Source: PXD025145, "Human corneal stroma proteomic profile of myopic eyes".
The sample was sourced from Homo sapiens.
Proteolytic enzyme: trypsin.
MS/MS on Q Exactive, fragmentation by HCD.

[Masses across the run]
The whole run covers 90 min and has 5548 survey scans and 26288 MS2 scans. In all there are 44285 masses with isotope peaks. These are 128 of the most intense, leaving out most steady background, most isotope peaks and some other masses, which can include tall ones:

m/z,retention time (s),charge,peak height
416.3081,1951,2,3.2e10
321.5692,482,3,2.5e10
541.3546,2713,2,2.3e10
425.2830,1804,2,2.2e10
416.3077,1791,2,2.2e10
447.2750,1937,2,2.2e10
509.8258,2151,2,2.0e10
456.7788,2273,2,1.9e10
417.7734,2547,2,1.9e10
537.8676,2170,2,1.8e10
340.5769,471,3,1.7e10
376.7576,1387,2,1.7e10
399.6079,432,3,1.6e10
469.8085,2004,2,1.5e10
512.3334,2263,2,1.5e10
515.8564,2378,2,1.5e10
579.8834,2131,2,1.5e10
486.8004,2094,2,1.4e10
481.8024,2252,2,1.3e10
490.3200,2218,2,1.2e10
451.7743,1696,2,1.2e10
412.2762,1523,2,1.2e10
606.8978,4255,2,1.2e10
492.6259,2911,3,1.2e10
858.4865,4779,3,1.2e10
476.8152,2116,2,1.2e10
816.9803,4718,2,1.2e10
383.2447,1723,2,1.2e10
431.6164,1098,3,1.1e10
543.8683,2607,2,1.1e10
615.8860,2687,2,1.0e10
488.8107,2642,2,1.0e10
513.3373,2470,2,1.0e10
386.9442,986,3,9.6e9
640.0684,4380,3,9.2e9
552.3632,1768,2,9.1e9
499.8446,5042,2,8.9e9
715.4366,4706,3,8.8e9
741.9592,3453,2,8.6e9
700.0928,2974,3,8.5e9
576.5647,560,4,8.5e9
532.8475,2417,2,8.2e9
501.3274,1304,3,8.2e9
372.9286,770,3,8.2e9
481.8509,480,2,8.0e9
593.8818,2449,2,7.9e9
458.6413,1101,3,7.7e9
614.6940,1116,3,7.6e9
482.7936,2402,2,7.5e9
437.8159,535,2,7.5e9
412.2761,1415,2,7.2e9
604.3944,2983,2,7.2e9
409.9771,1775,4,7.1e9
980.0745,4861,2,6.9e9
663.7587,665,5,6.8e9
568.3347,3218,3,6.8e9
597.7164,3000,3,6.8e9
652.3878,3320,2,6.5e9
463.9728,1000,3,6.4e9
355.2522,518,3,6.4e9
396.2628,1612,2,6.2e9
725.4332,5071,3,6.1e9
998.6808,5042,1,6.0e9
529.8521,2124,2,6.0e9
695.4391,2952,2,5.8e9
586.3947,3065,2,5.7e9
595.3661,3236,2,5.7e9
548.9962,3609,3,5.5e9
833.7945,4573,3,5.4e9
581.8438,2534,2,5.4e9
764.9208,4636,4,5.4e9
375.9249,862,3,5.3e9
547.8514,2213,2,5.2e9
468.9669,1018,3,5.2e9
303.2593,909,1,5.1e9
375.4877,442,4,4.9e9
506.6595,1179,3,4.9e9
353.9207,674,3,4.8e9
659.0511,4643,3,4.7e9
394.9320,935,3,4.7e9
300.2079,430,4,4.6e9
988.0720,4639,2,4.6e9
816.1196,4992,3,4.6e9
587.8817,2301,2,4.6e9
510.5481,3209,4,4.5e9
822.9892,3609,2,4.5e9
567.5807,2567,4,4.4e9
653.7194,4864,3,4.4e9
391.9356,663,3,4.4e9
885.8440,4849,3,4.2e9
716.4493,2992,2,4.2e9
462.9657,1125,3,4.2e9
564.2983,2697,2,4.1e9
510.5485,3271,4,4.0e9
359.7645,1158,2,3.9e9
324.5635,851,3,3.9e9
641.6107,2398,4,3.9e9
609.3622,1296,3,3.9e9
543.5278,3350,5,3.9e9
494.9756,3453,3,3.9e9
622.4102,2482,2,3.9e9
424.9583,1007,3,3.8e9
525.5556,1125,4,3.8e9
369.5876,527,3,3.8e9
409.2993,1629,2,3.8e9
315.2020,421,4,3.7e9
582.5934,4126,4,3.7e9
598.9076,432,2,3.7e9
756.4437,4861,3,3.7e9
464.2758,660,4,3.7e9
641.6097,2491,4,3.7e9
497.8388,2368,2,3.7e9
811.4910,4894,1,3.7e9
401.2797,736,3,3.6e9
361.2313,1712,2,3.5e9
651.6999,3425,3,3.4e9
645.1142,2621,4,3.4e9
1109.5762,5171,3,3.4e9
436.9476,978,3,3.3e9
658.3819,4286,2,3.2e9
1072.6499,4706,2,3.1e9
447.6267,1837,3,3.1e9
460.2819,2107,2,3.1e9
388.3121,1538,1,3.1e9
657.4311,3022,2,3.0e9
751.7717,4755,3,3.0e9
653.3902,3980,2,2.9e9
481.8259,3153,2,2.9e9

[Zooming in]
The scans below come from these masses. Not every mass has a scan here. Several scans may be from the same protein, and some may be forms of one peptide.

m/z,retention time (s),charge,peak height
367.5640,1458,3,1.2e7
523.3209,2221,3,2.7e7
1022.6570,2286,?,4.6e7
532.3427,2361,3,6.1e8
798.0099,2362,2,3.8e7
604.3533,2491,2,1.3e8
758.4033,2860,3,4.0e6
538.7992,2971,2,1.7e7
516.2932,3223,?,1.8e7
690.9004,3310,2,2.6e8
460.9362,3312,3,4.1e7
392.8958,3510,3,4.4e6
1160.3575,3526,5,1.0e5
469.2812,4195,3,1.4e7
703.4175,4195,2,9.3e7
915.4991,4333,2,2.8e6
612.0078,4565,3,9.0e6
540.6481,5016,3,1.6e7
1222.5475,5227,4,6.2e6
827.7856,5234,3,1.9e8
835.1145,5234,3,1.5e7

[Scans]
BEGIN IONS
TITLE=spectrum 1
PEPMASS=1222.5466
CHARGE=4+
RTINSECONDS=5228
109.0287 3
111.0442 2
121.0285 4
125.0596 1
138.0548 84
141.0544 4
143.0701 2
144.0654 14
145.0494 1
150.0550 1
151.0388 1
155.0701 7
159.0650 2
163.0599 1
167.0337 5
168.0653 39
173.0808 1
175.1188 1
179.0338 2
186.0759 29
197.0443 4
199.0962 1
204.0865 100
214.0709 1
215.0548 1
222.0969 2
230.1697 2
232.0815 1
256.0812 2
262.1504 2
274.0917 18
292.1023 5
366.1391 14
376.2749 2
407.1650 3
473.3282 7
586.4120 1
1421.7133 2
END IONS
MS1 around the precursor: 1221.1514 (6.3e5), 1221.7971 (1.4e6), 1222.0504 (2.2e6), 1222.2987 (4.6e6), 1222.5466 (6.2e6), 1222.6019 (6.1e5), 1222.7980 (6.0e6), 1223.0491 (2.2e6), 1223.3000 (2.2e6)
Putative peptide: not identified

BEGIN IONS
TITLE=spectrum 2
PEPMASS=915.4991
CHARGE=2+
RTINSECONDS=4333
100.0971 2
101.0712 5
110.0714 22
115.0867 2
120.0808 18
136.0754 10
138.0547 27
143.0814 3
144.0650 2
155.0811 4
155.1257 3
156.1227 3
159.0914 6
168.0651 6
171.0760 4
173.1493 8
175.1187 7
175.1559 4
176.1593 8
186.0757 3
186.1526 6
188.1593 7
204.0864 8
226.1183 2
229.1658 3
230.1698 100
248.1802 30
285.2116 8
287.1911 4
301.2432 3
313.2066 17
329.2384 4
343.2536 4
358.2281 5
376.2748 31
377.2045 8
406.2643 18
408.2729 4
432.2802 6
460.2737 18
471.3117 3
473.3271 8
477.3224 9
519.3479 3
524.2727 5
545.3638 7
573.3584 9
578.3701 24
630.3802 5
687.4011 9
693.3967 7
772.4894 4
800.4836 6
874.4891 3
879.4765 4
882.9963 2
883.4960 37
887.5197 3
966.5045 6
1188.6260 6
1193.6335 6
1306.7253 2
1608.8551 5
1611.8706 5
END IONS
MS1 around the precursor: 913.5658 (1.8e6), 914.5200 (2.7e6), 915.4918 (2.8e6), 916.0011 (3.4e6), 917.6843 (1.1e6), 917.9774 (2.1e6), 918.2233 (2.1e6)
Putative peptide: (+229.16)-M(+15.99)FIGGLSWDTTK(+229.16) (0.99)
Source protein: Heterogeneous nuclear ribonucleoprotein D0 (HNRNPD, Q14103)
Identified fragments: intact tag 230.1698 | parent-CH4SO++ 883.4960 | y1+ 376.2748 | y3+ 578.3701 | imm. F 120.0808 | b2-CH4SO+ 460.2737 | b3-CH4SO+ 573.3584 | b5-CH4SO+ 687.4011 | y2+ 477.3224 | b1+ 377.2045 | y4+ 693.3967 | y9+ 1193.6335 | imm. W 159.0914 | b6-CH4SO+ 800.4836 | b9-CH4SO+ 1188.6260 | y6+ 966.5045 | b4-CH4SO+ 630.3802 | b2+ 524.2727 | y5+ 879.4765 | b7-CH4SO+ 887.5197 | y10+ 1306.7253

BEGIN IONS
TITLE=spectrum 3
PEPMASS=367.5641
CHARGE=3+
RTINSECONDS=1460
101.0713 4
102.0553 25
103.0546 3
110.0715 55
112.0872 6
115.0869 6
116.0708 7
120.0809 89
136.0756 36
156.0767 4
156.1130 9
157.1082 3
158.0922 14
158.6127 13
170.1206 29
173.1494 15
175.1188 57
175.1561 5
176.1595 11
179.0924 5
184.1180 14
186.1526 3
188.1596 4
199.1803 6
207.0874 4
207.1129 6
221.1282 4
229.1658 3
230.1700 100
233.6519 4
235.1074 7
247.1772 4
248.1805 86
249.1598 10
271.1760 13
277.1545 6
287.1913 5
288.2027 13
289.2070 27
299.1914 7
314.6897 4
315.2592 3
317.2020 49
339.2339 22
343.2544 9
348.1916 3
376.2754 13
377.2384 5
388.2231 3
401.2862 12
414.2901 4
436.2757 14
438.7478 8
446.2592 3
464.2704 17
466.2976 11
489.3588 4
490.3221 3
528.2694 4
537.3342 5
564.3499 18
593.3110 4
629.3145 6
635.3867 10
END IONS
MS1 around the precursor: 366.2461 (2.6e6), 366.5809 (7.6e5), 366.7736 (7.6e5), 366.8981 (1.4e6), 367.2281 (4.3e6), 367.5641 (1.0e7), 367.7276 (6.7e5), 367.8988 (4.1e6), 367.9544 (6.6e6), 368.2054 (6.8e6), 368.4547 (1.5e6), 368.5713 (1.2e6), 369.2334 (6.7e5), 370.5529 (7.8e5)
Putative peptide: (+229.16)-HVAYIIR (0.99)
Source protein: Lipocalin-1 (LCN1, P31025) (or a close relative)
Identified fragments: intact tag 230.1700 | y1+ 175.1188 | imm. H 110.0715 | imm. Y 136.0756 | a1+ 339.2339 | y4+ 564.3499 | b1++ 184.1180 | y1-NH3+ 158.0922 | y2-NH3+ 271.1760 | y2+ 288.2027 | y3+ 401.2862 | b2+ 466.2976 | y5+ 635.3867 | imm. R-NH3 112.0872 | b3+ 537.3342 | b2++ 233.6519 | y1-H2O+ 157.1082 | int(AYI) 348.1916

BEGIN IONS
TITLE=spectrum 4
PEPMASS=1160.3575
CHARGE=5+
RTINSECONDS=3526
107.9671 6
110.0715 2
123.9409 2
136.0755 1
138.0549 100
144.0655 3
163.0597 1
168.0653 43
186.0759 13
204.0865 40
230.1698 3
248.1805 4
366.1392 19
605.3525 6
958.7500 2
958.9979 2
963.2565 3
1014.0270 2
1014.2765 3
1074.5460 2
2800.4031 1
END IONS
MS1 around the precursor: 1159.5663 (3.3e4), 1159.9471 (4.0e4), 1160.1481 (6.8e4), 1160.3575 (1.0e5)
Putative peptide: unknown

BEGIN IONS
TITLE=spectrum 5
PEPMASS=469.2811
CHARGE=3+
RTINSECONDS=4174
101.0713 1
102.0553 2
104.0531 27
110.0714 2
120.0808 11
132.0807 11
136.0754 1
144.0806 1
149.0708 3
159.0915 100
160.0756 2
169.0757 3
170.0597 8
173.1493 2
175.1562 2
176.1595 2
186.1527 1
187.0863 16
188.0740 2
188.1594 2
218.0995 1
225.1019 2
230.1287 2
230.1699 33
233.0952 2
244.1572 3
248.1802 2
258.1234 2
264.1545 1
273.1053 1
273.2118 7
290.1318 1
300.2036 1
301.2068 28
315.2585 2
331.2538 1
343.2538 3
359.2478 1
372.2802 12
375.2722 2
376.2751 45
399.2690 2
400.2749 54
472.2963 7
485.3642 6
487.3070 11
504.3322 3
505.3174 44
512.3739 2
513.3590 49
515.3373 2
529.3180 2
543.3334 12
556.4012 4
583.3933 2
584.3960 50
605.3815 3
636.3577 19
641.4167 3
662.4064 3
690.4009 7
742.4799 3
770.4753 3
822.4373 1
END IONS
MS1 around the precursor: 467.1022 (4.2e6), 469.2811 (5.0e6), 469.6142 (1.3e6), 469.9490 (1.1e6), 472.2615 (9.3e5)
Putative peptide: (+229.16)-AVIAWMEK(+229.16) (0.99)
Source protein: Inactive carboxypeptidase-like protein X2 (CPXM2, Q8N436)
Identified fragments: imm. W 159.0915 | b2+ 400.2749 | b4+ 584.3960 | b3+ 513.3590 | y1+ 376.2751 | y2+ 505.3174 | intact tag 230.1699 | b1+ 301.2068 | imm. M 104.0531 | y3+ 636.3577 | a2+ 372.2802 | y2-H2O+ 487.3070 | a1+ 273.2118 | a3+ 485.3642 | a4+ 556.4012 | y2-H2O++ 244.1572 | a5+ 742.4799 | b5+ 770.4753 | int(AW) 258.1234 | imm. E 102.0553 | int(AW-CO) 230.1287 | y4+ 822.4373 | y1-NH3+ 359.2478

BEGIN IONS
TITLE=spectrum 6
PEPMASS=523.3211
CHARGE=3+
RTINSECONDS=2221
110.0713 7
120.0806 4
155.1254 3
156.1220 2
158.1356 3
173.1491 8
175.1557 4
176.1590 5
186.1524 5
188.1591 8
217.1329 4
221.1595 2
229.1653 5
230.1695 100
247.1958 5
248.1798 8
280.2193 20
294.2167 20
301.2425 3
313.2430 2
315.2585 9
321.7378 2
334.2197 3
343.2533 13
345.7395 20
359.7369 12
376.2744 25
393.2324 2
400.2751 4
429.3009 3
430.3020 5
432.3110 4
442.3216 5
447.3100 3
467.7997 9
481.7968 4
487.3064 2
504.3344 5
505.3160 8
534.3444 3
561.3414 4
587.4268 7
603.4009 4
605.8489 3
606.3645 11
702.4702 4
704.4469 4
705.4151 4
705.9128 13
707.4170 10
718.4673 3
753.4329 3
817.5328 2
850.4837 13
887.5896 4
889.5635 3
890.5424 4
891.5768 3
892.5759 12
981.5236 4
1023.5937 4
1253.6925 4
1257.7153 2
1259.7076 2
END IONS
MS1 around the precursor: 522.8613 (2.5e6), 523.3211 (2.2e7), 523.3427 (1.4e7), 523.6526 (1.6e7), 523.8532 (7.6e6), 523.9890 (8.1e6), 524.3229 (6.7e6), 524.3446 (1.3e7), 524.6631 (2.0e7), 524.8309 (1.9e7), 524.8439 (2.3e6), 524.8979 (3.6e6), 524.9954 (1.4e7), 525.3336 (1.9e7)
Putative peptide: (+229.16)-K(+229.16)MPFTEK(+229.16) (0.99)
Source protein: X-ray repair cross-complementing protein 6 (XRCC6, P12956)
Identified fragments: intact tag 230.1695 | y1+ 376.2744 | b1++ 294.2167 | y5+ 850.4837 | b2++ 359.7369 | y3+ 606.3645 | y2+ 505.3160 | b1+ 587.4268 | b4++ 481.7968 | imm. F 120.0806 | y6+ 981.5236 | y4+ 753.4329 | b2+ 718.4673 | y2-H2O+ 487.3064

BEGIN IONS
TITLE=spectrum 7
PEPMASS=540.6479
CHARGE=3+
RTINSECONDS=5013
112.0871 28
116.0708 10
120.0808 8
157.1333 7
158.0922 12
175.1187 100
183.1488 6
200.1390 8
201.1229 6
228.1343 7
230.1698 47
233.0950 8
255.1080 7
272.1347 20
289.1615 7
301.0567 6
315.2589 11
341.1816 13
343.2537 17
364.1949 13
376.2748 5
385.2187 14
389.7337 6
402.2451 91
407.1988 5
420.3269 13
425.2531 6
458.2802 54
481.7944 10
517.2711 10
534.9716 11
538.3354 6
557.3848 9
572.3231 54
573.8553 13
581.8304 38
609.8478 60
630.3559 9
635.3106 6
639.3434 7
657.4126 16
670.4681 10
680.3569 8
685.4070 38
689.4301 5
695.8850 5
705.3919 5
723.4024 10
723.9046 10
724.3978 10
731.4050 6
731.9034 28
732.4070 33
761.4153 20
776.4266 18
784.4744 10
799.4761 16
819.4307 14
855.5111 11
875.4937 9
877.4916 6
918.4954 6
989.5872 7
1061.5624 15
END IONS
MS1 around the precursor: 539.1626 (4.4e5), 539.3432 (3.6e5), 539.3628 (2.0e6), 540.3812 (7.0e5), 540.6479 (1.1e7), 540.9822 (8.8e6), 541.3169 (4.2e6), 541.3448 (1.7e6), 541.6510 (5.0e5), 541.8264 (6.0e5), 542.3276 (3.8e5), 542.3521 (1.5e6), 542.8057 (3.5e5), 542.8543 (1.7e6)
Putative peptide: no reliable match

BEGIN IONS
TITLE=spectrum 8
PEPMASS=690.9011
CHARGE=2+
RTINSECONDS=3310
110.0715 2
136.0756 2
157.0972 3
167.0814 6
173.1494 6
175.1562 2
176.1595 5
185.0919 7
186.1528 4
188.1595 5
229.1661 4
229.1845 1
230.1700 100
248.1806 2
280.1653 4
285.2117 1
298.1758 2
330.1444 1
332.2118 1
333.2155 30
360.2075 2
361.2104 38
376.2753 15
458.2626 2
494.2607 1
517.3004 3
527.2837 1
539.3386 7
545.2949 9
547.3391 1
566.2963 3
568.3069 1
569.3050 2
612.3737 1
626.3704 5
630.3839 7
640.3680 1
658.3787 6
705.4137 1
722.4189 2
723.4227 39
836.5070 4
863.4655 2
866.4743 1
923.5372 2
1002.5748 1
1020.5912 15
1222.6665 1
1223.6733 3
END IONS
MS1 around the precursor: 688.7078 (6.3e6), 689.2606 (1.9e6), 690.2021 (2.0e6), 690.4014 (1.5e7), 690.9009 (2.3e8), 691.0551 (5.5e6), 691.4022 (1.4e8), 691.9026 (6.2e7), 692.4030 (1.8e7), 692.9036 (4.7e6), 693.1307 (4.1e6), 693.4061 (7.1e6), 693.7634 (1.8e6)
Putative peptide: (+229.16)-MPSLPSYK(+229.16) (0.99)
Source protein: Transketolase (TKT, P29401)
Identified fragments: intact tag 230.1700 | y4+ 723.4227 | b1+ 361.2104 | a1+ 333.2155 | y1+ 376.2753 | y7+ 1020.5912 | b3+ 545.2949 | int(PS) 185.0919 | a4+ 630.3839 | y2+ 539.3386 | int(PS-H2O) 167.0814 | b4+ 658.3787 | y3+ 626.3704 | int(PSL-H2O) 280.1653 | y5+ 836.5070 | a3+ 517.3004 | int(PS-CO) 157.0972 | y6+ 923.5372 | int(PSL) 298.1758 | b2+ 458.2626 | imm. Y 136.0756 | b3-H2O+ 527.2837 | y4-H2O+ 705.4137 | y7-H2O+ 1002.5748 | b4-H2O+ 640.3680

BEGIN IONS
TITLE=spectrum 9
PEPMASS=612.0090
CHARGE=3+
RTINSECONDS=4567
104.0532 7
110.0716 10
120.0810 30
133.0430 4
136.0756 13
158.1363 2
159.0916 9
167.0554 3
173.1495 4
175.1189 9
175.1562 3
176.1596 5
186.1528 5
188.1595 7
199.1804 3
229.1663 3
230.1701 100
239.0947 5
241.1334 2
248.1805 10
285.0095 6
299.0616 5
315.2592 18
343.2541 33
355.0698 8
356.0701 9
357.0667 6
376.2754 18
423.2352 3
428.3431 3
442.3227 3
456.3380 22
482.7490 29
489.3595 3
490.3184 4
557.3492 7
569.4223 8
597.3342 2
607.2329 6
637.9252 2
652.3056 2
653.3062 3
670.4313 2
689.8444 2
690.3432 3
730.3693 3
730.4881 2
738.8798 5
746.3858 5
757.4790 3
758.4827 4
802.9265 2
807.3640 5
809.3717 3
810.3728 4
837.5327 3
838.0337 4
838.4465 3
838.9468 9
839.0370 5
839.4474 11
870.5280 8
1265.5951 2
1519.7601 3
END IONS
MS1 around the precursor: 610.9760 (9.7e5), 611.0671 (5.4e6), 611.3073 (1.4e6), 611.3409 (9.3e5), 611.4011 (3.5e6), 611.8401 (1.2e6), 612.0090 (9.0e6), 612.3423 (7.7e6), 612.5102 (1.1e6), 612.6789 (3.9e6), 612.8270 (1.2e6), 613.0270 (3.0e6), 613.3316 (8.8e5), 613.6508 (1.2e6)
Putative peptide: unknown

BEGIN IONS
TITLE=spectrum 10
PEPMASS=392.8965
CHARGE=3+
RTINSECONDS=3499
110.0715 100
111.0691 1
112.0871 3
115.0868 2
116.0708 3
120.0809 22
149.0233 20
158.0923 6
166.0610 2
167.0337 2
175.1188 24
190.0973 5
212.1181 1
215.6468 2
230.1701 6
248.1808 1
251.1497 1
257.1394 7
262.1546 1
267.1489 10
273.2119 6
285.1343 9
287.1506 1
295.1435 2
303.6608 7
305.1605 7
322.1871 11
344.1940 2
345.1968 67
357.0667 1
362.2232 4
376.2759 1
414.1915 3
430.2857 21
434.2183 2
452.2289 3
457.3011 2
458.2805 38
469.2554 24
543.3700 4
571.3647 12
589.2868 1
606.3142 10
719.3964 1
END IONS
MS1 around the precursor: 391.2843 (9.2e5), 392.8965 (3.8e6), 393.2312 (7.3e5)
Putative peptide: (+229.16)-DIIHFFR (0.99)
Source protein: Double-strand break repair protein MRE11 (MRE11, P49959)
Identified fragments: imm. H 110.0715 | b1+ 345.1968 | b2+ 458.2805 | y1+ 175.1188 | y3+ 469.2554 | imm. F 120.0809 | a2+ 430.2857 | b3+ 571.3647 | y2+ 322.1871 | y4+ 606.3142 | int(FF-CO) 267.1489 | int(HF) 285.1343 | int(HF-CO) 257.1394 | y2-NH3+ 305.1605 | y4++ 303.6608 | y1-NH3+ 158.0923 | intact tag 230.1701 | a3+ 543.3700 | imm. R-NH3 112.0871 | y3-NH3+ 452.2289 | int(FF) 295.1435 | y4-NH3+ 589.2868 | y5+ 719.3964 | int(IH) 251.1497

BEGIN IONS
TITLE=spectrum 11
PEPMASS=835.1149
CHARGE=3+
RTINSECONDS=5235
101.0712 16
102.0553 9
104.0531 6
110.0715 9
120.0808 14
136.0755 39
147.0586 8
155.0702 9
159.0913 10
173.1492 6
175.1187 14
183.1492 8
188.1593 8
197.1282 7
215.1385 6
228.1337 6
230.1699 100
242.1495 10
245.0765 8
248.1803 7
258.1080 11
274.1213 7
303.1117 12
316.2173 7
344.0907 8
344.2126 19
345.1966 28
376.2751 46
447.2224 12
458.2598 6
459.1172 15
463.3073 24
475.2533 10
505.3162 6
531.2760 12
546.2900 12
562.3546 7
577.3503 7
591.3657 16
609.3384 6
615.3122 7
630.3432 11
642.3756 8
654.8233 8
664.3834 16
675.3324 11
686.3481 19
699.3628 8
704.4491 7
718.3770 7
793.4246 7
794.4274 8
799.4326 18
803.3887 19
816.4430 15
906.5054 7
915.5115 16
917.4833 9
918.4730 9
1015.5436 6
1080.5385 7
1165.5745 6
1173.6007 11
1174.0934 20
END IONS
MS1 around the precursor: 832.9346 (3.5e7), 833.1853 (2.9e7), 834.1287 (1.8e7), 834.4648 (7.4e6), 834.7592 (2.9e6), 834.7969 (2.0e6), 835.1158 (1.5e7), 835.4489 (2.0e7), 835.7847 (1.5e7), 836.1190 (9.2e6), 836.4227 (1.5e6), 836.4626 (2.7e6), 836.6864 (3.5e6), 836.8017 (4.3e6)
Putative peptide: (+229.16)-NMAEQIIQEIYSQIQSK(+229.16) and a sodium ion in place of a proton (+21.982 Da), position not fixed by the fragments (0.90)
Source protein: Transketolase (TKT, P29401)
Identified fragments: intact tag 230.1699 | y1+ 376.2751 | imm. Y 136.0755 | y2+ 463.3073 | b1+ 344.2126 | b5+ 803.3887 | imm. Q 101.0712 | y3+ 591.3657 | b3+ 546.2900 | b4+ 675.3324 | b2+ 475.2533 | imm. E 102.0553 | y11++ 794.4274 | y4+ 704.4491 | a1+ 316.2173 | imm. M 104.0531

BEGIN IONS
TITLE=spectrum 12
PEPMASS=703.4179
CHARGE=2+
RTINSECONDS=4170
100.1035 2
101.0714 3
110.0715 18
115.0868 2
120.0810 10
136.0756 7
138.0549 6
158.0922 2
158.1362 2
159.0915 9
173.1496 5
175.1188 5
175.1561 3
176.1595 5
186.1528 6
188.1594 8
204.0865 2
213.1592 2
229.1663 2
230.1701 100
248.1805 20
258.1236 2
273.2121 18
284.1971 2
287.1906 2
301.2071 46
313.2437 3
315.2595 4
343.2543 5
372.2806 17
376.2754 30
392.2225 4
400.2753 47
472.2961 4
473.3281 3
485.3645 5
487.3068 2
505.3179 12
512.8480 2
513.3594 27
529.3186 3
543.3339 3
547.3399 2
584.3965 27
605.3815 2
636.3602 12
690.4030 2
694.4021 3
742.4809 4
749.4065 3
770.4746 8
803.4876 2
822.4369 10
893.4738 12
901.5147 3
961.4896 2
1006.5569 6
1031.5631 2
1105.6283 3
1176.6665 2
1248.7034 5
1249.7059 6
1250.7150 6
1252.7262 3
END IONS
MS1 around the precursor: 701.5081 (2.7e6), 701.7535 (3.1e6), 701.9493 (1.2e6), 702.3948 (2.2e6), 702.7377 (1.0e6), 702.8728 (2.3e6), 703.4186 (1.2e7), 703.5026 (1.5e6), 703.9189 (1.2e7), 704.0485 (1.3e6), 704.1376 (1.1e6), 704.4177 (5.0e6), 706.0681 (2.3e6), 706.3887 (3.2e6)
Same neutral mass as scan 5, at another charge and at about the same time. Recurring here: scan 5's b2+, b3+, b4+, b5+, y1+, y2+, y3+ and y4+.
Putative peptide: (+229.16)-AVIAWMEK(+229.16) (0.99)
Source protein: Inactive carboxypeptidase-like protein X2 (CPXM2, Q8N436)
Identified fragments: intact tag 230.1701 | b2+ 400.2753 | b1+ 301.2071 | y1+ 376.2754 | b4+ 584.3965 | b3+ 513.3594 | a1+ 273.2121 | a2+ 372.2806 | y3+ 636.3602 | y5+ 893.4738 | y2+ 505.3179 | y4+ 822.4369 | imm. W 159.0915 | b5+ 770.4746 | y6+ 1006.5569 | a3+ 485.3645 | a5+ 742.4809 | y7+ 1105.6283 | b6+ 901.5147 | int(AW) 258.1236 | int(VI) 213.1592 | int(VIA) 284.1971 | y2-H2O+ 487.3068

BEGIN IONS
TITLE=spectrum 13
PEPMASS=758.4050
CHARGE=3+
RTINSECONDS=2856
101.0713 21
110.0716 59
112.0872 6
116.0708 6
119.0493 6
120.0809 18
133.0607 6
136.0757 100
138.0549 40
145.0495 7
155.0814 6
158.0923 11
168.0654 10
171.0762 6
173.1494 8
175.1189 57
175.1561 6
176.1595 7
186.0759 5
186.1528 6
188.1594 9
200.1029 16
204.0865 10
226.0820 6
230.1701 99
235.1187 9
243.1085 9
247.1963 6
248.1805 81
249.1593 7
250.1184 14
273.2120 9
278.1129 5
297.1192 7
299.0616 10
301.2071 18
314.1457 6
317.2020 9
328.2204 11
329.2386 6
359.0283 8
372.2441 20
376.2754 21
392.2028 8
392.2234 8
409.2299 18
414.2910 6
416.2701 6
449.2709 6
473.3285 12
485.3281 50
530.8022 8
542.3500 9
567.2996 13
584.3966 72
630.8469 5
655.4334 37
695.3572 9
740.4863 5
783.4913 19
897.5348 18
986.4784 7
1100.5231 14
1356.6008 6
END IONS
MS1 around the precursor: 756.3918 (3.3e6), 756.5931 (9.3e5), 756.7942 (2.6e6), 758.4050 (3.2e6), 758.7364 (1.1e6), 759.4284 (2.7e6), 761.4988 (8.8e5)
Putative peptide: (+229.16)-AALVAQNYINYQQGTPHR (0.99)
Source protein: Latexin (LXN, Q9BS40)
Identified fragments: imm. Y 136.0757 | intact tag 230.1701 | b4+ 584.3966 | imm. H 110.0716 | y1+ 175.1189 | b3+ 485.3281 | b5+ 655.4334 | imm. Q 101.0713 | b2+ 372.2441 | b6+ 783.4913 | y3+ 409.2299 | b7+ 897.5348 | b1+ 301.2071 | int(AQ) 200.1029 | int(NY-CO) 250.1184 | y9+ 1100.5231 | y5+ 567.2996 | y1-NH3+ 158.0923 | y6+ 695.3572 | a1+ 273.2120 | int(PH) 235.1187 | int(QN) 243.1085 | y3-NH3+ 392.2028 | y8+ 986.4784 | imm. R-NH3 112.0872 | int(AQN) 314.1457 | int(NY) 278.1129

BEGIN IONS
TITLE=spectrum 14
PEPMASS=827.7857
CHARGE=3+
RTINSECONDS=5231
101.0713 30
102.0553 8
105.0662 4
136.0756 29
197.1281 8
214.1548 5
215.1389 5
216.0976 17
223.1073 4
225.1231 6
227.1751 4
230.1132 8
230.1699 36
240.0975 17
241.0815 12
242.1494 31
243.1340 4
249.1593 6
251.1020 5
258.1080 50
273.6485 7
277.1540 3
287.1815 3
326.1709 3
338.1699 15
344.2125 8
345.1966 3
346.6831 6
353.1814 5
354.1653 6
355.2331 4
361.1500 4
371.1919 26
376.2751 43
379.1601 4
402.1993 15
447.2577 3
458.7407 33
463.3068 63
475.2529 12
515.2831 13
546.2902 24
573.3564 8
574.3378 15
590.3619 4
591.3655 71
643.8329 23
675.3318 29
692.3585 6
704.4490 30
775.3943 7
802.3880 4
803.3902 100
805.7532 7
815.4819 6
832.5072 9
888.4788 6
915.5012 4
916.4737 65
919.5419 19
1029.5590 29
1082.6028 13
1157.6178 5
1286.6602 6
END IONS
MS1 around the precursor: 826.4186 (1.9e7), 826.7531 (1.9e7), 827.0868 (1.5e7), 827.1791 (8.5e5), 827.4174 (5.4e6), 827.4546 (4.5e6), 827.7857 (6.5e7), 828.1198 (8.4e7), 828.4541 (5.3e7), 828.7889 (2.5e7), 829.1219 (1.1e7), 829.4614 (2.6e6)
Against scan 11, this peptide measures about 21.99 Da lighter. Recurring here: scan 11's b2+, b3+, b4+, b5+, y1+, y2+, y3+ and y4+.
Putative peptide: (+229.16)-NMAEQIIQEIYSQIQSK(+229.16) (0.99)
Source protein: Transketolase (TKT, P29401)
Identified fragments: b5+ 803.3902 | y3+ 591.3655 | b6+ 916.4737 | y2+ 463.3068 | int(EQ) 258.1080 | y1+ 376.2751 | intact tag 230.1699 | int(QI) 242.1494 | imm. Q 101.0713 | y4+ 704.4490 | b7+ 1029.5590 | b4+ 675.3318 | imm. Y 136.0756 | int(EQI) 371.1919 | b3+ 546.2902 | y6+ 919.5419 | int(SQ) 216.0976 | int(EQ-H2O) 240.0975 | y3-NH3+ 574.3378 | y7+ 1082.6028 | b2+ 475.2529 | y5+ 832.5072 | b1+ 344.2125 | int(EQ-CO) 230.1132 | imm. E 102.0553 | y3-H2O+ 573.3564 | a5+ 775.3943 | int(IY-CO) 249.1593 | int(EI-H2O) 225.1231 | b9+ 1286.6602 | a6+ 888.4788 | y5-NH3+ 815.4819 | b8+ 1157.6178 | int(EI-CO) 215.1389 | int(EQI-H2O) 353.1814 | int(YS) 251.1020 | int(QI-CO) 214.1548 | int(YSQ-H2O) 361.1500 | int(QII) 355.2331 | int(EI) 243.1340 | int(II) 227.1751 | int(YSQ) 379.1601 | int(YS-CO) 223.1073 | a2+ 447.2577 | int(IY) 277.1540 | y3-H2O++ 287.1815

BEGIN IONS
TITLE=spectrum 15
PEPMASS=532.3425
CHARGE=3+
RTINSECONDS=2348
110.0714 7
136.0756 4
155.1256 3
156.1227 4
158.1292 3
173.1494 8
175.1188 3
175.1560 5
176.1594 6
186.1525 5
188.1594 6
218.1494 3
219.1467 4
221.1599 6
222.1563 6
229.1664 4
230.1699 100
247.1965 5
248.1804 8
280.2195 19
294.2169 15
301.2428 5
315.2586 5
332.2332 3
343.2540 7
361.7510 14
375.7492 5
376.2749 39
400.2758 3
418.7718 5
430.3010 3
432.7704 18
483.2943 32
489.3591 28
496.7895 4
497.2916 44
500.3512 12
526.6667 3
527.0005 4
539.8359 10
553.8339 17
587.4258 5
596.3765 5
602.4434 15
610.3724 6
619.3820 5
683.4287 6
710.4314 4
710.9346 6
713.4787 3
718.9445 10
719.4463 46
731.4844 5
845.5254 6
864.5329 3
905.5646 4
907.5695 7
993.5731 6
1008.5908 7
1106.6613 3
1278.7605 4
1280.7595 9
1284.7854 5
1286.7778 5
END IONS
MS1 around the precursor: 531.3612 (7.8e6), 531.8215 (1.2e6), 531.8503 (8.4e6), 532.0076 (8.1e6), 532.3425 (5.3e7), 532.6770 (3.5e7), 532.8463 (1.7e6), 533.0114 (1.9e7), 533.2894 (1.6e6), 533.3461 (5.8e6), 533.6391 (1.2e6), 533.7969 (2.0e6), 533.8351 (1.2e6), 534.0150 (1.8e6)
Putative peptide: (+229.16)-K(+229.16)YNELLK(+229.16) (0.99)
Source protein: Clusterin (CLU, P10909)
Identified fragments: intact tag 230.1699 | b4++ 497.2916 | y1+ 376.2749 | y2+ 489.3591 | b3++ 432.7704 | b5++ 553.8339 | b1++ 294.2169 | y3+ 602.4434 | y6+ 1008.5908 | y5+ 845.5254 | b4+ 993.5731 | b6++ 610.3724 | b2++ 375.7492 | y4+ 731.4844 | b1+ 587.4258 | imm. Y 136.0756 | parent-NH3+++ isotope 527.0005 | b5+ 1106.6613 | parent-NH3+++ 526.6667 | b3+ 864.5329 | y4-H2O+ 713.4787

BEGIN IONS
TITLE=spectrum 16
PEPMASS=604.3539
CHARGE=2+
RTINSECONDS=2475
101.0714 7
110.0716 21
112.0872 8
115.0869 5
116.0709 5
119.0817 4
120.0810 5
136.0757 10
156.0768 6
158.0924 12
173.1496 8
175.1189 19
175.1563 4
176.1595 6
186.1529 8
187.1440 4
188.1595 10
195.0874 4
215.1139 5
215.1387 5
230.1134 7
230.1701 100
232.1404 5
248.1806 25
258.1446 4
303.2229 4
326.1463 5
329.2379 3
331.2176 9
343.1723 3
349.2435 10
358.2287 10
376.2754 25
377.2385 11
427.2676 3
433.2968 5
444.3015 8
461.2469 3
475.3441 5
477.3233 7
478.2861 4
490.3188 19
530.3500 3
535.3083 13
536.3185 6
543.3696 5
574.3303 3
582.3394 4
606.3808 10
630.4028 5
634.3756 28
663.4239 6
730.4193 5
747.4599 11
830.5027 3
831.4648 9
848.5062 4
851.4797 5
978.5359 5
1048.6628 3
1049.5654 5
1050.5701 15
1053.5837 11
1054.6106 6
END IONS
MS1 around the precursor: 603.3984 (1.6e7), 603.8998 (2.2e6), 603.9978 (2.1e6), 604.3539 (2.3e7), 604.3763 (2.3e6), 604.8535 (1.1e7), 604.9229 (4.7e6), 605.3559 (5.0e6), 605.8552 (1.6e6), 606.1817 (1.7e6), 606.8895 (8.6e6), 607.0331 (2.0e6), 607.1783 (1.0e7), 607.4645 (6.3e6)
Putative peptide: (+229.16)-FTGVITQGR (0.99)
Source protein: Inactive carboxypeptidase-like protein X2 (CPXM2, Q8N436) (or a close relative)
Identified fragments: intact tag 230.1701 | b4+ 634.3756 | y1+ 175.1189 | b3+ 535.3083 | y1-NH3+ 158.0924 | b1+ 377.2385 | b5+ 747.4599 | a1+ 349.2435 | a4+ 606.3808 | y8+ 831.4648 | imm. R-NH3 112.0872 | imm. Q 101.0714 | imm. F 120.0810 | y7+ 730.4193 | y2-NH3+ 215.1139 | y2+ 232.1404 | b6+ 848.5062 | b2+ 478.2861 | int(TGV) 258.1446 | b6-H2O+ 830.5027 | y4+ 461.2469 | y3-NH3+ 343.1723 | y5+ 574.3303

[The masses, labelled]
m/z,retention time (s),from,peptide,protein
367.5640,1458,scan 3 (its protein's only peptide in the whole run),(+229.16)-HVAYIIR,LCN1 (or a close relative) (rests on one peptide)
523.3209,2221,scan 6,(+229.16)-K(+229.16)MPFTEK(+229.16),XRCC6
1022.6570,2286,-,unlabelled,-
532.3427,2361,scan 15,(+229.16)-K(+229.16)YNELLK(+229.16),CLU
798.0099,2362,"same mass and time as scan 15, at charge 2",(+229.16)-K(+229.16)YNELLK(+229.16),CLU
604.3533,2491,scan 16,(+229.16)-FTGVITQGR,CPXM2 (or a close relative)
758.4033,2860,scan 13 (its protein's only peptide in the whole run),(+229.16)-AALVAQNYINYQQGTPHR,LXN (rests on one peptide)
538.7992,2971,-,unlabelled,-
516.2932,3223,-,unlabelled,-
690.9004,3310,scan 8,(+229.16)-MPSLPSYK(+229.16),TKT
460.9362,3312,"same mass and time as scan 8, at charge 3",(+229.16)-MPSLPSYK(+229.16),TKT
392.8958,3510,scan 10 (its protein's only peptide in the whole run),(+229.16)-DIIHFFR,MRE11 (rests on one peptide)
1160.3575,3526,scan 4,unlabelled,-
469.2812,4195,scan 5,(+229.16)-AVIAWMEK(+229.16),CPXM2
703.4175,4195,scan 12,(+229.16)-AVIAWMEK(+229.16),CPXM2
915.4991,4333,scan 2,(+229.16)-M(+15.99)FIGGLSWDTTK(+229.16),HNRNPD
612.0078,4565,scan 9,unlabelled,-
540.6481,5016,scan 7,unlabelled,-
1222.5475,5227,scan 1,unlabelled,-
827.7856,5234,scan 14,(+229.16)-NMAEQIIQEIYSQIQSK(+229.16),TKT
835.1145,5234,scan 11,"(+229.16)-NMAEQIIQEIYSQIQSK(+229.16), carrying a sodium ion in place of a proton (+21.982 Da) at an undetermined site",TKT

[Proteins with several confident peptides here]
- Scans 5, 12 and 16: 2 peptides of Inactive carboxypeptidase-like protein X2 (CPXM2, Q8N436). These scans cover residues 205-213 and 500-507 of its 756 residues. 1 of the peptides could also come from a close relative.
- Scans 8, 11 and 14: 2 peptides of Transketolase (TKT, P29401). These scans cover residues 265-281 and 303-310 of its 623 residues.